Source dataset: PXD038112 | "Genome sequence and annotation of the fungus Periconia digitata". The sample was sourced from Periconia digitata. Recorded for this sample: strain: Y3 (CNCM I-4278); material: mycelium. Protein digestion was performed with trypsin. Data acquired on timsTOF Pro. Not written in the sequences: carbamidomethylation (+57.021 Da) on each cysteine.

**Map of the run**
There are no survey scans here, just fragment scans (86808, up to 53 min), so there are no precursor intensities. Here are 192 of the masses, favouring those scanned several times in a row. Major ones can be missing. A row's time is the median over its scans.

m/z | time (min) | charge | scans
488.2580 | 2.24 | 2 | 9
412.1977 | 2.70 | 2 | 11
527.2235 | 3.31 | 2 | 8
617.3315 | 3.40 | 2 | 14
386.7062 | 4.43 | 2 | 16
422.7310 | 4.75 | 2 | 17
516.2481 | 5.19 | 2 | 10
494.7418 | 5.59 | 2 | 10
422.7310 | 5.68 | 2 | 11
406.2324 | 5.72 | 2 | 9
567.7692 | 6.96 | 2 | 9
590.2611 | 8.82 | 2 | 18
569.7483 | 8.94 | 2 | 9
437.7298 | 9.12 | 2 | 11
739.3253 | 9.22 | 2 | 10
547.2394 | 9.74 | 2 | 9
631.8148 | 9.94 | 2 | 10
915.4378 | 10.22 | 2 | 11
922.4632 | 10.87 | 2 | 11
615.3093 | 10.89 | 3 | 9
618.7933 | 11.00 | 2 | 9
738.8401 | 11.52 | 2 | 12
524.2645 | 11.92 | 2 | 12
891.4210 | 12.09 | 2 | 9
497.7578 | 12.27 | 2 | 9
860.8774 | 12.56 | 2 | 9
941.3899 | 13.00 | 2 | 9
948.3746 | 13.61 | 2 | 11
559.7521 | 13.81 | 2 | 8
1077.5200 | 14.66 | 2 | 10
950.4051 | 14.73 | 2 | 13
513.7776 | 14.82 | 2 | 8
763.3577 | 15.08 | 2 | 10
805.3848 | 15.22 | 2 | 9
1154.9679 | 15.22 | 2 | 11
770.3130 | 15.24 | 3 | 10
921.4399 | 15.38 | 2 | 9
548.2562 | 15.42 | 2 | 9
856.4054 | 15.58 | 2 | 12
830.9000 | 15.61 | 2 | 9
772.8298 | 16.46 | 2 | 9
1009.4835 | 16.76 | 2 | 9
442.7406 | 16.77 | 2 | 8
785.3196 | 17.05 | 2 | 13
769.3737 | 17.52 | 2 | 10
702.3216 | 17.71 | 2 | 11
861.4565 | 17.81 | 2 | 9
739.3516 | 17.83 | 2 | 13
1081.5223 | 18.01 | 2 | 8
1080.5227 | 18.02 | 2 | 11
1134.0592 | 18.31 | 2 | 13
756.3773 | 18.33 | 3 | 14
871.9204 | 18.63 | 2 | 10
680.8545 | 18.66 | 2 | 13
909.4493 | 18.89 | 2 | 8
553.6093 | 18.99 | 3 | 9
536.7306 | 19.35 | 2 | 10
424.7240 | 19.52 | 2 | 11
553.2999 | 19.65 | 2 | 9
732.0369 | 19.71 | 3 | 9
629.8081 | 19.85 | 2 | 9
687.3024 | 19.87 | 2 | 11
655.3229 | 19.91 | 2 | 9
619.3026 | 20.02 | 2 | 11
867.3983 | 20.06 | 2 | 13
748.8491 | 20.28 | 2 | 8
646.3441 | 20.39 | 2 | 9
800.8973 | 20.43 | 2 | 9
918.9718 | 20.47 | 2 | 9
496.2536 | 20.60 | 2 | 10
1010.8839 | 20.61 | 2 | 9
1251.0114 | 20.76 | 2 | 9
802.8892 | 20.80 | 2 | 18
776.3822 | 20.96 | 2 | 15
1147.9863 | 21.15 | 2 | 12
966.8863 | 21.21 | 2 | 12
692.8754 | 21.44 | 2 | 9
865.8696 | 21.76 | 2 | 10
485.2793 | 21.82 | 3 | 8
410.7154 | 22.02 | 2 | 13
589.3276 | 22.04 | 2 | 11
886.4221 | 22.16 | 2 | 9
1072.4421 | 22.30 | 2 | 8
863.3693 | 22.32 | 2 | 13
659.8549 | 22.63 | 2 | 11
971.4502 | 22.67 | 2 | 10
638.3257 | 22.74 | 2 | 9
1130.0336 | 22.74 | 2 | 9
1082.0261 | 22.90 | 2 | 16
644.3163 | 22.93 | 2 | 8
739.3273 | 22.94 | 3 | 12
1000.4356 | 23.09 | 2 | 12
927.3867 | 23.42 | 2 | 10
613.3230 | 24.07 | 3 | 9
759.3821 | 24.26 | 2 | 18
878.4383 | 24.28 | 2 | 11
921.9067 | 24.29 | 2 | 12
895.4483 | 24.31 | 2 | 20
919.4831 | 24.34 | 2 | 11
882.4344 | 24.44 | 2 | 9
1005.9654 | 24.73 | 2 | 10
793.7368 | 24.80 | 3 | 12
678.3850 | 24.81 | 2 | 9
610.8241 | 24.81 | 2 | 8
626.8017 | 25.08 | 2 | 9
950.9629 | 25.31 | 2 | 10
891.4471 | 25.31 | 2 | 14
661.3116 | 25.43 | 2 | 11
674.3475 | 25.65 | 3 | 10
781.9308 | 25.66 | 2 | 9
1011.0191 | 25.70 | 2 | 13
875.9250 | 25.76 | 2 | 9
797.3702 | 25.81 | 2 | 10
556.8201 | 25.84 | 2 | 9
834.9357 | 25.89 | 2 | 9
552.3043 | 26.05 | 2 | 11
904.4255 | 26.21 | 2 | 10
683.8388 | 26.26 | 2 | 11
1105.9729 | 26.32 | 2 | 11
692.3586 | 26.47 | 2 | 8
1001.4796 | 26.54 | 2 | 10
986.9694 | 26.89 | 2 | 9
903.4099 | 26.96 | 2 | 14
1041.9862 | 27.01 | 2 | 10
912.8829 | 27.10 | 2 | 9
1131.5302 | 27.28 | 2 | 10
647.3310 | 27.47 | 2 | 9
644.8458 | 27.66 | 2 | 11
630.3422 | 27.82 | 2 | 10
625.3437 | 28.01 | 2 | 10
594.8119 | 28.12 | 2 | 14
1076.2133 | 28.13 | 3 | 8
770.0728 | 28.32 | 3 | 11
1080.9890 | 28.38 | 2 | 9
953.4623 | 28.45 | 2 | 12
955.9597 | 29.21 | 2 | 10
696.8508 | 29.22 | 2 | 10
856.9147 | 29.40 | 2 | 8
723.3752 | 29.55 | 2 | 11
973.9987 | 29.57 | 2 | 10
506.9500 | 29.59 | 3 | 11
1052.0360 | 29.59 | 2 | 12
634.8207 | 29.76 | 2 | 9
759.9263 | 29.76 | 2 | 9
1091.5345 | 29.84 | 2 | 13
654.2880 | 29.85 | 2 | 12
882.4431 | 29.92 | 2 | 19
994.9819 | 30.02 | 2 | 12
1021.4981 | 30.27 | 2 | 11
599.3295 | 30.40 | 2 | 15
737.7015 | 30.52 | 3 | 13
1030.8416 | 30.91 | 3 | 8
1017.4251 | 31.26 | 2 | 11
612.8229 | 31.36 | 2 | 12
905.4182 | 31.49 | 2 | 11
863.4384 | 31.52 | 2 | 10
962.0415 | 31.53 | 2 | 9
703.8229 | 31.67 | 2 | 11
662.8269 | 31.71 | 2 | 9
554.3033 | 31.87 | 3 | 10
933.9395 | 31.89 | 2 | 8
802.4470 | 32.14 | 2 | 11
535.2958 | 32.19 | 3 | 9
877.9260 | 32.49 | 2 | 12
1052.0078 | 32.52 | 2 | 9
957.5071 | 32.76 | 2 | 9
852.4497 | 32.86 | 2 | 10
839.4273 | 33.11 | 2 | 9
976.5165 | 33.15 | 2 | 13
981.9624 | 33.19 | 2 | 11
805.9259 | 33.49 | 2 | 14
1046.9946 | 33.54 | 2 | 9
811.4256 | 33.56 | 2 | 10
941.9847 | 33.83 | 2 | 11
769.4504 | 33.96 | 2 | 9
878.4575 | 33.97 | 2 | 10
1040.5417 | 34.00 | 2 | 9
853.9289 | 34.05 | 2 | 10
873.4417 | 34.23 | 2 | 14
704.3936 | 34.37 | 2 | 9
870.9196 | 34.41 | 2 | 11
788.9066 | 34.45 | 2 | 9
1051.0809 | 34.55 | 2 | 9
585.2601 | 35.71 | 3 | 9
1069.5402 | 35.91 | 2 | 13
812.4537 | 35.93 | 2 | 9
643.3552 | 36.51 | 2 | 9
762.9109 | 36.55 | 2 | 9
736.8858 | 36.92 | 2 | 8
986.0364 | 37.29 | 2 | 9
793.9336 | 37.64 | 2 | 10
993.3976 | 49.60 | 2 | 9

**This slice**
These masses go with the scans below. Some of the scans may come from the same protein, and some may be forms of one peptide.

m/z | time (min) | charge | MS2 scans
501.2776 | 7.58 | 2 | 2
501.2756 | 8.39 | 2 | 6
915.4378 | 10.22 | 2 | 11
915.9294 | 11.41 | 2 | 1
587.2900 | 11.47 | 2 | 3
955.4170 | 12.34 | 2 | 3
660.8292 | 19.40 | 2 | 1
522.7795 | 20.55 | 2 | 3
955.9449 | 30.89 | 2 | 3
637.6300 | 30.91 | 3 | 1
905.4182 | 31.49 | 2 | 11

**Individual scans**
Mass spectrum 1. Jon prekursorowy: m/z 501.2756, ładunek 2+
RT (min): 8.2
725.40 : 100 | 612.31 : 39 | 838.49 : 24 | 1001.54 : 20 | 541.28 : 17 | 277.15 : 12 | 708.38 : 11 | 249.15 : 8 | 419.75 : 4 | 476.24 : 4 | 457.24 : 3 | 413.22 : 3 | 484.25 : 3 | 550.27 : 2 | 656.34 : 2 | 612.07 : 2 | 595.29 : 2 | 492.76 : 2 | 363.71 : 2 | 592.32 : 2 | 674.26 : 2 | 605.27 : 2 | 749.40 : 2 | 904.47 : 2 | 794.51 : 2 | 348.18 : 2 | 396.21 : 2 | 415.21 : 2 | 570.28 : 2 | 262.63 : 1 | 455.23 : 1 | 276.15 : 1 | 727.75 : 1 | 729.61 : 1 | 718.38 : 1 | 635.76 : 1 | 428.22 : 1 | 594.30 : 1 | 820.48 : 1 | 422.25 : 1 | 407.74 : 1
Peak identities:
ion	m/z
y3	413.22
y4	541.28
y5	612.31
y6	725.40
y7	838.49
y7^2+	419.75
b2	277.15
y5-H2O	594.30
y5-NH3	595.29
y7-H2O	820.48
b6-H2O	708.38
Proposed peptide: YILAQHTR
Posterior probability: 99%
Protein: Copper transport protein (PDIGIT_LOCUS8110, A0A9W4UFH1)

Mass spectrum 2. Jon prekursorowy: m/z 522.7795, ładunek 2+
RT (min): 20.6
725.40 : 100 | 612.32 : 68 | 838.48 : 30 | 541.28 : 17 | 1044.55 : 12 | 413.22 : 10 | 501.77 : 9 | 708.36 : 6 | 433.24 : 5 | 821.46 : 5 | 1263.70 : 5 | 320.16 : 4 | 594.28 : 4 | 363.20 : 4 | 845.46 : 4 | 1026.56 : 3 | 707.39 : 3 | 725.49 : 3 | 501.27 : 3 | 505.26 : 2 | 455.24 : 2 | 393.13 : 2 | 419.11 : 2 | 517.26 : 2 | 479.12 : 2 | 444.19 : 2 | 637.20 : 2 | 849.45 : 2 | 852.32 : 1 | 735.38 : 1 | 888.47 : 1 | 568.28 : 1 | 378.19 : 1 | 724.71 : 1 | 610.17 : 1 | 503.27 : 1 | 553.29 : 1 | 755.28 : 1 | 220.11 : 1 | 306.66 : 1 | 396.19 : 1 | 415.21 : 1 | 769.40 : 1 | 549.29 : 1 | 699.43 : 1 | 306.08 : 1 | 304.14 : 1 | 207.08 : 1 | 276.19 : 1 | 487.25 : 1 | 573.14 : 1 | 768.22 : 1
Compared with scan 1, the neutral mass is about 43.01 Da heavier. The peaks in common include that scan's y3, y4, y5, y6 and y7. Moved by the same mass: scan 1's b2 to 320.16.
Peak identities:
ion	m/z
y3	413.22
y4	541.28
y5	612.32
y5^2+	306.66
y6	725.40
y6^2+	363.20
y7	838.48
b1	207.08
b2	320.16
b3	433.24
b6	769.40
y3-NH3	396.19
y6-H2O	707.39
y6-NH3	708.36
y7-NH3	821.46
p	1044.55
Proposed peptide: (carb)-YILAQHTR
Posterior probability: 80%
Protein: Copper transport protein (PDIGIT_LOCUS8110, A0A9W4UFH1), if the peptide is right

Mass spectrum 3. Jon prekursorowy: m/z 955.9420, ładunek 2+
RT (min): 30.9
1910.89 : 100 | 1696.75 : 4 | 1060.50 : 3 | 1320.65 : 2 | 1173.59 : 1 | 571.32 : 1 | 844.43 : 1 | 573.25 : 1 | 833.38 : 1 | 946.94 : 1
Peak identities:
ion	m/z
y5	571.32
y7	844.43
y9	1060.50
y10	1173.59
y11	1320.65
y14	1696.75
b7-H2O	833.38
p-H2O^2+	946.94
p	1910.89
Proposed peptide: TIDTCFISESWHVTSK
Posterior probability: 90%
Protein: Copper transport protein (PDIGIT_LOCUS8110, A0A9W4UFH1)

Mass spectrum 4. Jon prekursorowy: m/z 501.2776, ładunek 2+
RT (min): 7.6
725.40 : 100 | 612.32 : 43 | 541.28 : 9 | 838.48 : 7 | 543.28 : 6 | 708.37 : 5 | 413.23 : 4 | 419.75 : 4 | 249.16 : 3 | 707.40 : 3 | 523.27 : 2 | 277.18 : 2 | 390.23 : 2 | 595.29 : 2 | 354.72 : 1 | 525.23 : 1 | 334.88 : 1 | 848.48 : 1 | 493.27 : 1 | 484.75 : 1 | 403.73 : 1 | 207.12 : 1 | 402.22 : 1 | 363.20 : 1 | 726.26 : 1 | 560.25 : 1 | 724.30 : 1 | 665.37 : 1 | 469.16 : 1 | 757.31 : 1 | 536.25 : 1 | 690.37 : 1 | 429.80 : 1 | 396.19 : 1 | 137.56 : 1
Same precursor as scan 1. The peaks in common include scan 1's y3, y4, y5, y6, y7 and y7^2+.
Peak identities:
ion	m/z
y3	413.23
y4	541.28
y5	612.32
y6	725.40
y6^2+	363.20
y7	838.48
y7^2+	419.75
b3	390.23
y3-NH3	396.19
y4-H2O	523.27
y5-NH3	595.29
y6-H2O	707.40
b6-H2O	708.37
a2	249.16
Proposed peptide: YILAQHTR
Posterior probability: 99%
Protein: Copper transport protein (PDIGIT_LOCUS8110, A0A9W4UFH1)

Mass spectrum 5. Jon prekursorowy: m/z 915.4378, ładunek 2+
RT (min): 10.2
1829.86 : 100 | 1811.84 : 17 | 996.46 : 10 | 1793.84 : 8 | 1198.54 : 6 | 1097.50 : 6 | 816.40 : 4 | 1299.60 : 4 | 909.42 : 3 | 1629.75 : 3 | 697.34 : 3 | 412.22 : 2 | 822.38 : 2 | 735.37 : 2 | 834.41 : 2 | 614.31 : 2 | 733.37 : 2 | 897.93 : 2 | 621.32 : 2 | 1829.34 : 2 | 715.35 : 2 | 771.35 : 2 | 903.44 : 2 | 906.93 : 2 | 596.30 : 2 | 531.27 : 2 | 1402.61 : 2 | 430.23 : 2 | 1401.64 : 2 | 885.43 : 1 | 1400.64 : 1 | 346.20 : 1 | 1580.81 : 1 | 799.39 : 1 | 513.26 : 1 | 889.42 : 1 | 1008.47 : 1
Peak identities:
ion	m/z
y4	346.20
y7	621.32
y8	735.37
y9	822.38
y10	909.42
y11	996.46
y12	1097.50
y13	1198.54
y14	1299.60
y15	1400.64
y18	1629.75
b5	430.23
b6	531.27
b8	733.37
b9	834.41
b11	1008.47
y17-NH3^2+	771.35
b5-H2O	412.22
b6-H2O	513.26
b7-H2O	614.31
b8-H2O	715.35
b9-H2O	816.40
b10-H2O	903.44
p-NH3^2+	906.93
p	1829.86
y15 13C	1401.64
Proposed peptide: SLASATTTTSSSNSSTAAGK
Posterior probability: 99%
Protein: Copper transport protein (PDIGIT_LOCUS8110, A0A9W4UFH1)

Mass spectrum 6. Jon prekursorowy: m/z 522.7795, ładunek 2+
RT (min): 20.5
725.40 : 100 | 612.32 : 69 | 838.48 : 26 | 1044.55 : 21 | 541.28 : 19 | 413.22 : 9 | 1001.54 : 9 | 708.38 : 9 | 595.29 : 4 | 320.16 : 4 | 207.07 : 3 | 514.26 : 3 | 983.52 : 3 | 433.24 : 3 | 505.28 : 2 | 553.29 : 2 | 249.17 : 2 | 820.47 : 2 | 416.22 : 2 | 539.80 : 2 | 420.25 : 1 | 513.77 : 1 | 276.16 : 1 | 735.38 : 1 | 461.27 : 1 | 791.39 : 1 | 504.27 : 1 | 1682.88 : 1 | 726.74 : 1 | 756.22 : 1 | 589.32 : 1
Against scan 4, this peptide measures about 43.00 Da heavier. Shared peaks include that scan's y3, y4, y5, y6 and y7. Moved by the same mass: scan 4's b3 to 433.24.
Peak identities:
ion	m/z
y2	276.16
y3	413.22
y4	541.28
y5	612.32
y6	725.40
y7	838.48
b1	207.07
b2	320.16
b3	433.24
b4	504.27
y5-NH3	595.29
y6-NH3	708.38
y7-H2O	820.47
p-H2O^2+	513.77
p-NH3^2+	514.26
p	1044.55
Proposed peptide: (carb)-YILAQHTR
Posterior probability: 85%
Protein: Copper transport protein (PDIGIT_LOCUS8110, A0A9W4UFH1)

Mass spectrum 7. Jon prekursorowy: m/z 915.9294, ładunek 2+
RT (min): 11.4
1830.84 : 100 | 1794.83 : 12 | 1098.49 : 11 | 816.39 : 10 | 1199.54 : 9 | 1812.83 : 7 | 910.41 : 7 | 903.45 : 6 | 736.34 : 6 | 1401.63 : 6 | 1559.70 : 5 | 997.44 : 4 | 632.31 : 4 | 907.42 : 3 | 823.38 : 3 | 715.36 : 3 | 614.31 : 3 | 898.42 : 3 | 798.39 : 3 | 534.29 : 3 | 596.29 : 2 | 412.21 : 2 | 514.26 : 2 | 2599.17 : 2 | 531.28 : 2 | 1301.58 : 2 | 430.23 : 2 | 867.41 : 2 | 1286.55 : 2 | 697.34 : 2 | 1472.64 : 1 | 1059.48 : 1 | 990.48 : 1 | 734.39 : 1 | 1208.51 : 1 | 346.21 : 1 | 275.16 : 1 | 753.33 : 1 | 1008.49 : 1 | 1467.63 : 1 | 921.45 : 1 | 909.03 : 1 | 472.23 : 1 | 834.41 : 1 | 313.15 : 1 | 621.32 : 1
Against scan 5, the neutral mass is about 0.98 Da heavier. The peaks in common include that scan's b5, b6, b9, b11, y4 and y7. Moved by the same mass: scan 5's y8 to 736.34, y9 to 823.38, y10 to 910.41, y11 to 997.44, y12 to 1098.49.
Peak identities:
ion	m/z
y4	346.21
y6	534.29
y7	621.32
y8	736.34
y9	823.38
y10	910.41
y11	997.44
y12	1098.49
y13	1199.54
y15	1401.63
y17	1559.70
b5	430.23
b6	531.28
b9	834.41
b10	921.45
b11	1008.49
b5-H2O	412.21
b7-H2O	614.31
b8-H2O	715.36
b10-H2O	903.45
b11-H2O	990.48
b16-H2O	1467.63
p-NH3^2+	907.42
p	1830.84
Proposed peptide: SLASATTTTSSSN(deam)SSTAAGK
Posterior probability: 99%
Protein: Copper transport protein (PDIGIT_LOCUS8110, A0A9W4UFH1)

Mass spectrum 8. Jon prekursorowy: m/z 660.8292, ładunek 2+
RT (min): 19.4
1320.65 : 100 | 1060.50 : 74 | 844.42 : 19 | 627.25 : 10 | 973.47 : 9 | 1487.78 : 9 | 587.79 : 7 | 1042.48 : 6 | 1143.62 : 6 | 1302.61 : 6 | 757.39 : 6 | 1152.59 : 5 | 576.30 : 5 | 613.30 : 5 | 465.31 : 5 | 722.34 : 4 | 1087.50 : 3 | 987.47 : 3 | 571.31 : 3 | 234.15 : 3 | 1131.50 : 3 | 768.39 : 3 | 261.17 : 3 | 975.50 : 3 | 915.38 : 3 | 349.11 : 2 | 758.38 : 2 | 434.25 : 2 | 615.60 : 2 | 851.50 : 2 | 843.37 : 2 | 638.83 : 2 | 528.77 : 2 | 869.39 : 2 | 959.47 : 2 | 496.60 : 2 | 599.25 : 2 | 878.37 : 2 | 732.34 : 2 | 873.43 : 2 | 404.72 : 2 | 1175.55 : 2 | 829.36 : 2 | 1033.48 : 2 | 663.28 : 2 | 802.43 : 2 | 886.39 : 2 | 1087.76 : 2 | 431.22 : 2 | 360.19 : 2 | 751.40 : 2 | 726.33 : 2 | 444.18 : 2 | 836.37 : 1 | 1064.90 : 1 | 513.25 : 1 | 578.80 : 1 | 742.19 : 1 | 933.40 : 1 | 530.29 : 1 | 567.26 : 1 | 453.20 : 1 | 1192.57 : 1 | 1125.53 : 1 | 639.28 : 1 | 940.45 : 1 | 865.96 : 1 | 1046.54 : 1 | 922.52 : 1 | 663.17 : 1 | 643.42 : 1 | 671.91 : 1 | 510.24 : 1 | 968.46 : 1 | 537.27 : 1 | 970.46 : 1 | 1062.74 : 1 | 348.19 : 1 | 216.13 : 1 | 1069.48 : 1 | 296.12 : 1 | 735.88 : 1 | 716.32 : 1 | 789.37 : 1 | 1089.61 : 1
Relative to scan 3, the neutral mass is about 590.23 Da lighter. Shared peaks include scan 3's y5, y7 and y9.
Peak identities:
ion	m/z
y4	434.25
y5	571.31
y6	757.39
y7	844.42
y8	973.47
y9	1060.50
b3	348.19
b9	1087.50
y2-H2O	216.13
y9-H2O	1042.48
b6-H2O	732.34
b7-H2O	869.39
b8-H2O	968.46
p	1320.65
int(SWHV)	510.24
Proposed peptide: FISESWHVTSK
Posterior probability: 99%
Protein: Copper transport protein (PDIGIT_LOCUS8110, A0A9W4UFH1)

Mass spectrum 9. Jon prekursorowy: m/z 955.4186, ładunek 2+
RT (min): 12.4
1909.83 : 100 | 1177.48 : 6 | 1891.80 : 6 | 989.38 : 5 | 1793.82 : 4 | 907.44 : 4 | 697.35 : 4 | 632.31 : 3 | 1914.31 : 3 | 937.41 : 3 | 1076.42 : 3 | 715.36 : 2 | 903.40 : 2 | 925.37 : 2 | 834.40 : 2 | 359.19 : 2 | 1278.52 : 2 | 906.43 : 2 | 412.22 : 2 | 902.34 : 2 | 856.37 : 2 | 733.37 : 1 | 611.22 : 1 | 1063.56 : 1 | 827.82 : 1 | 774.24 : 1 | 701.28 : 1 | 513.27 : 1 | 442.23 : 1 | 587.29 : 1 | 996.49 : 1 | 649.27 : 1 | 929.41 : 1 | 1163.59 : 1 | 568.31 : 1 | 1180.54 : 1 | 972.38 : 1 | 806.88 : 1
Peak identities:
ion	m/z
y7	701.28
y9	902.34
y10	989.38
y11	1076.42
y12	1177.48
y13	1278.52
b4	359.19
b7	632.31
b8	733.37
b9	834.40
y10-NH3	972.38
y13-H3PO4	1180.54
y19-NH3^2+	903.40
b5-H2O	412.22
b6-H2O	513.27
b8-H2O	715.36
p-H3PO4^2+	906.43
p	1909.83
Proposed peptide: SLASATTTTSSSNS(ph)STAAGK
Posterior probability: 35%
Alternatives: SLASATTTTSSSNSS(ph)TAAGK - 30%; SLASATTTTSSSNSST(ph)AAGK - 15%
The peaks do not settle the modification site.
Protein: Copper transport protein (PDIGIT_LOCUS8110, A0A9W4UFH1)

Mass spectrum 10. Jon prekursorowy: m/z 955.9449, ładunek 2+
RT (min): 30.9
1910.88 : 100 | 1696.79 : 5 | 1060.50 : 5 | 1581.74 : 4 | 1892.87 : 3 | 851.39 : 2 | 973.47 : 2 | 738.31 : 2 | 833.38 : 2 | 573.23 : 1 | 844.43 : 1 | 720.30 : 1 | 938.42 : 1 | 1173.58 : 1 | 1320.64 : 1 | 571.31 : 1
Same precursor as scan 3 and at about the same time. The peaks in common include scan 3's y5, y7, y9, y10 and y11.
Peak identities:
ion	m/z
y5	571.31
y7	844.43
y8	973.47
y9	1060.50
y10	1173.58
y11	1320.64
y13	1581.74
b6	738.31
b7	851.39
b8	938.42
b5-H2O	573.23
b6-H2O	720.30
b7-H2O	833.38
p	1910.88
Proposed peptide: TIDTCFISESWHVTSK
Posterior probability: 99%
Protein: Copper transport protein (PDIGIT_LOCUS8110, A0A9W4UFH1)

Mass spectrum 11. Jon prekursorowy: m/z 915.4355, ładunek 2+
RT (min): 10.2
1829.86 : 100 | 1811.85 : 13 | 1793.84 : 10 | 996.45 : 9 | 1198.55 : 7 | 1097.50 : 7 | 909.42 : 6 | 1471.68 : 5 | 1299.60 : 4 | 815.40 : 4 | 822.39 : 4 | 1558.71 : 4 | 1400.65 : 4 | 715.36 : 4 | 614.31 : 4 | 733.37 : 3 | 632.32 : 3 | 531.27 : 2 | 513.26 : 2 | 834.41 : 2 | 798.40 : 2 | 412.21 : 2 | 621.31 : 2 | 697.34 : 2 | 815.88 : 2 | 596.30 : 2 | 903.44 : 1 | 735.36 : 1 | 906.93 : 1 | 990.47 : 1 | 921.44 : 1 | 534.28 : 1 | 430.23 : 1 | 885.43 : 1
The same precursor as scan 5 and at about the same time. Recurring here: that scan's y8, y9, y10, y11, y12, y13, y14 and y15.
Peak identities:
ion	m/z
y6	534.28
y7	621.31
y8	735.36
y9	822.39
y10	909.42
y11	996.45
y12	1097.50
y13	1198.55
y14	1299.60
y15	1400.65
y16	1471.68
y17	1558.71
b5	430.23
b6	531.27
b7	632.32
b8	733.37
b9	834.41
b10	921.44
b5-H2O	412.21
b6-H2O	513.26
b7-H2O	614.31
b8-H2O	715.36
b10-H2O	903.44
b11-H2O	990.47
p-NH3^2+	906.93
p	1829.86
Proposed peptide: SLASATTTTSSSNSSTAAGK
Posterior probability: 99%
Protein: Copper transport protein (PDIGIT_LOCUS8110, A0A9W4UFH1)

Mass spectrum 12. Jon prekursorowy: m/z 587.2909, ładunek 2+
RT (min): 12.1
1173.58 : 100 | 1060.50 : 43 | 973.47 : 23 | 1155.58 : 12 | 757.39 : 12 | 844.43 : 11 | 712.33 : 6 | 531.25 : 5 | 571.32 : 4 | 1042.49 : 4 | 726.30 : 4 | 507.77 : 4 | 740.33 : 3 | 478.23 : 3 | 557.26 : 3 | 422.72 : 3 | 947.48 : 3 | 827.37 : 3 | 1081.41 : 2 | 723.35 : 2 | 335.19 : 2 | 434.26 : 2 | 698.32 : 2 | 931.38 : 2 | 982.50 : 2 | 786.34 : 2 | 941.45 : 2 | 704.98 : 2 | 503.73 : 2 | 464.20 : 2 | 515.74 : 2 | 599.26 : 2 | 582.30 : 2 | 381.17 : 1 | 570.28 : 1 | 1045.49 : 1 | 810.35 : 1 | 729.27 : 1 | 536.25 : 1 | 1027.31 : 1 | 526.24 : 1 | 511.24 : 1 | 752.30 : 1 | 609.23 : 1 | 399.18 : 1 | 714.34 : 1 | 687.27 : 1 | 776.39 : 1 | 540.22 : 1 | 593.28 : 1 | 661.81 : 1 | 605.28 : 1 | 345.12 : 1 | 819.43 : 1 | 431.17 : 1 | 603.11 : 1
Compared with scan 8, this peptide measures about 147.08 Da lighter. Shared peaks include scan 8's y4, y5, y6, y7, y8 and y9.
Peak identities:
ion	m/z
y3	335.19
y4	434.26
y5	571.32
y6	757.39
y7	844.43
y7^2+	422.72
y8	973.47
y9	1060.50
b6	740.33
y8-H2O^2+	478.23
y9-H2O	1042.49
b4-H2O	399.18
a6	712.33
p	1173.58
Proposed peptide: ISESWHVTSK
Posterior probability: 99%
Protein: Copper transport protein (PDIGIT_LOCUS8110, A0A9W4UFH1)

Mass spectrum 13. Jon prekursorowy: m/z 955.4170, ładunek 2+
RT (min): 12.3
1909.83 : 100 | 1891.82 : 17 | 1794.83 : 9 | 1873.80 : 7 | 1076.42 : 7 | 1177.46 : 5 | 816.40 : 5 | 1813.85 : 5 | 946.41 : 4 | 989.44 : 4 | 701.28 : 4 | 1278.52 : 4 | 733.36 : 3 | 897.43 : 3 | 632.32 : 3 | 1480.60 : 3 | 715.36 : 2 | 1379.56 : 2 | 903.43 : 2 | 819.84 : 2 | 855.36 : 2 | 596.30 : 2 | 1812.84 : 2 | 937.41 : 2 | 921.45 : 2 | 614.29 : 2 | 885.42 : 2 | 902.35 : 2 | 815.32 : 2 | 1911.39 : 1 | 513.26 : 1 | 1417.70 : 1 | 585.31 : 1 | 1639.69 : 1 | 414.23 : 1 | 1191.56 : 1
Peak identities:
ion	m/z
y7	701.28
y8	815.32
y9	902.35
y11	1076.42
y12	1177.46
y13	1278.52
y14	1379.56
y15	1480.60
y17^2+	819.84
y18^2+	855.36
b7	632.32
b8	733.36
b10	921.45
b6-H2O	513.26
b8-H2O	715.36
b9-H2O	816.40
b10-H2O	903.43
p-H2O^2+	946.41
p	1909.83
Proposed peptide: SLASATTTTSSSNSS(ph)TAAGK
Posterior probability: 40%
Alternatives: SLASATTTTSSSNS(ph)STAAGK - 35%; SLASATTTTSSSNSST(ph)AAGK - 20%
The peaks do not settle the modification site.
Protein: Copper transport protein (PDIGIT_LOCUS8110, A0A9W4UFH1)

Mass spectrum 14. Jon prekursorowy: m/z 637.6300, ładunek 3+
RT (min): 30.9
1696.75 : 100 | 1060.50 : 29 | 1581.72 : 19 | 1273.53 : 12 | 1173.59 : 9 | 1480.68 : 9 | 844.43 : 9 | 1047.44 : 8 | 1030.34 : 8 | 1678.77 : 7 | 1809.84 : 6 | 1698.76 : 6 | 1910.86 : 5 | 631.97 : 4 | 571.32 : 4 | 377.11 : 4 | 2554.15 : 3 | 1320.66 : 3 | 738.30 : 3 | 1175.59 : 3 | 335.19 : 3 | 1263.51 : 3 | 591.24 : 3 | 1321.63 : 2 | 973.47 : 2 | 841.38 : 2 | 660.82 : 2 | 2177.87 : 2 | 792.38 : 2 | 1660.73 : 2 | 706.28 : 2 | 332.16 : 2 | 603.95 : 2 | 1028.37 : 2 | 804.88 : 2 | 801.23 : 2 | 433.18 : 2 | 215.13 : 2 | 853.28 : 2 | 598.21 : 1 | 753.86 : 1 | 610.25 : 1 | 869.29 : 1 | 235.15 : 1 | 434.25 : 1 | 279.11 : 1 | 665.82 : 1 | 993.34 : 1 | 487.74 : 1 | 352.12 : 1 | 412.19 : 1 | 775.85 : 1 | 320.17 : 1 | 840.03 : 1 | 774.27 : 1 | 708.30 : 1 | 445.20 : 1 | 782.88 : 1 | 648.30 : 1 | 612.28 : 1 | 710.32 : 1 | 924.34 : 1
Same neutral mass as scan 3, at another charge and at about the same time. Recurring here: scan 3's y5, y7, y9, y10, y11 and y14.
Peak identities:
ion	m/z
y3	335.19
y4	434.25
y5	571.32
y7	844.43
y8	973.47
y9	1060.50
y10	1173.59
y11	1320.66
y12	1480.68
y13	1581.72
y14	1696.75
y15	1809.84
y15^3+	603.95
b5	591.24
b6	738.30
y14-H2O	1678.77
a6	710.32
p-NH3^3+	631.97
int(DTC)	377.11
Proposed peptide: TIDTCFISESWHVTSK
Posterior probability: 99%
Protein: Copper transport protein (PDIGIT_LOCUS8110, A0A9W4UFH1)

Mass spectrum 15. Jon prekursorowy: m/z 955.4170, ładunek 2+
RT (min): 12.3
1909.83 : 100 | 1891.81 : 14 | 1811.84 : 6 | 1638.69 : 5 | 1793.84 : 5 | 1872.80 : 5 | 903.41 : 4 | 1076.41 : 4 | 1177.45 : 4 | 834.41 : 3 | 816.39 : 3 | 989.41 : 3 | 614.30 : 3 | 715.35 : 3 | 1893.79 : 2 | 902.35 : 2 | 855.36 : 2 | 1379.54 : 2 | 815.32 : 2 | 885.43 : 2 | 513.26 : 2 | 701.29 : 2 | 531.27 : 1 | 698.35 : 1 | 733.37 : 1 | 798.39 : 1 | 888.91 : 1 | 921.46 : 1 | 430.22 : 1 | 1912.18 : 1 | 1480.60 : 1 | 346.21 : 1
Peak identities:
ion	m/z
y4	346.21
y7	701.29
y8	815.32
y9	902.35
y10	989.41
y11	1076.41
y12	1177.45
y14	1379.54
y15	1480.60
y17	1638.69
y18^2+	855.36
b5	430.22
b6	531.27
b8	733.37
b9	834.41
b10	921.46
b6-H2O	513.26
b7-H2O	614.30
b8-H2O	715.35
b9-H2O	816.39
p	1909.83
Proposed peptide: SLASATTTTSSSNS(ph)STAAGK
Posterior probability: 45%
Alternatives: SLASATTTTSSSNSS(ph)TAAGK - 35%; SLASATTTTSSSNSST(ph)AAGK - 15%
The peaks do not settle the modification site.
Protein: Copper transport protein (PDIGIT_LOCUS8110, A0A9W4UFH1)

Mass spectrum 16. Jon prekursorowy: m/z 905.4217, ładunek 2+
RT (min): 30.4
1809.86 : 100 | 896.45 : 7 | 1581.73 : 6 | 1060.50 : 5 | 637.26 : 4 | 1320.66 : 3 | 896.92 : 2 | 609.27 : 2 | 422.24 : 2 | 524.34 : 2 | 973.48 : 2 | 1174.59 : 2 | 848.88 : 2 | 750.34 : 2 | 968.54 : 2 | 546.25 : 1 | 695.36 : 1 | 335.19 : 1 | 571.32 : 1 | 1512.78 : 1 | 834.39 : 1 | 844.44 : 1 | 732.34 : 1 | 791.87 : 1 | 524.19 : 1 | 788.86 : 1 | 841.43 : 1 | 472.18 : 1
Against scan 14, this peptide measures about 101.04 Da lighter. Shared peaks include scan 14's y3, y5, y7, y8, y9, y11 and y13. Moved by the same mass: that scan's b6 to 637.26 (b5 here).
Peak identities:
ion	m/z
y3	335.19
y5	571.32
y7	844.44
y8	973.48
y9	1060.50
y11	1320.66
y13	1581.73
y14^2+	848.88
b5	637.26
b6	750.34
b13^2+	788.86
b4-H2O	472.18
b6-H2O	732.34
a5	609.27
p-NH3^2+	896.92
Proposed peptide: IDTCFISESWHVTSK
Posterior probability: 99%
Protein: Copper transport protein (PDIGIT_LOCUS8110, A0A9W4UFH1)

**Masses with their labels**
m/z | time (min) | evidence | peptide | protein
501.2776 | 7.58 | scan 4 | YILAQHTR | Copper transport protein (A0A9W4UFH1)
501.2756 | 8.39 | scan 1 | YILAQHTR | Copper transport protein (A0A9W4UFH1)
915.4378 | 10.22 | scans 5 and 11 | SLASATTTTSSSNSSTAAGK | Copper transport protein (A0A9W4UFH1)
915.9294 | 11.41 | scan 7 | SLASATTTTSSSN(deam)SSTAAGK | Copper transport protein (A0A9W4UFH1)
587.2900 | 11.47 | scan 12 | ISESWHVTSK | Copper transport protein (A0A9W4UFH1)
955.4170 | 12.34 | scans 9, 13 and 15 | SLASATTTTSSSNS(ph)STAAGK (site uncertain) | Copper transport protein (A0A9W4UFH1)
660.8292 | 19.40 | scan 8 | FISESWHVTSK | Copper transport protein (A0A9W4UFH1)
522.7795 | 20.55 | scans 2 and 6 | (carb)-YILAQHTR | Copper transport protein (A0A9W4UFH1)
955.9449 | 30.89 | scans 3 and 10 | TIDTCFISESWHVTSK | Copper transport protein (A0A9W4UFH1)
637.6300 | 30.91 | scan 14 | TIDTCFISESWHVTSK | Copper transport protein (A0A9W4UFH1)
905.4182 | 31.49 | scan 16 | IDTCFISESWHVTSK | Copper transport protein (A0A9W4UFH1)

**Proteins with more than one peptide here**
- Scans 1, 3, 4, 5, 6, 7, 8, 9, 10, 11, 12, 13, 14, 15 and 16: 6 peptides of Copper transport protein (PDIGIT_LOCUS8110, A0A9W4UFH1). These scans cover residues 52-67 and 97-124 of its 218 residues. Scan 2 may belong here too.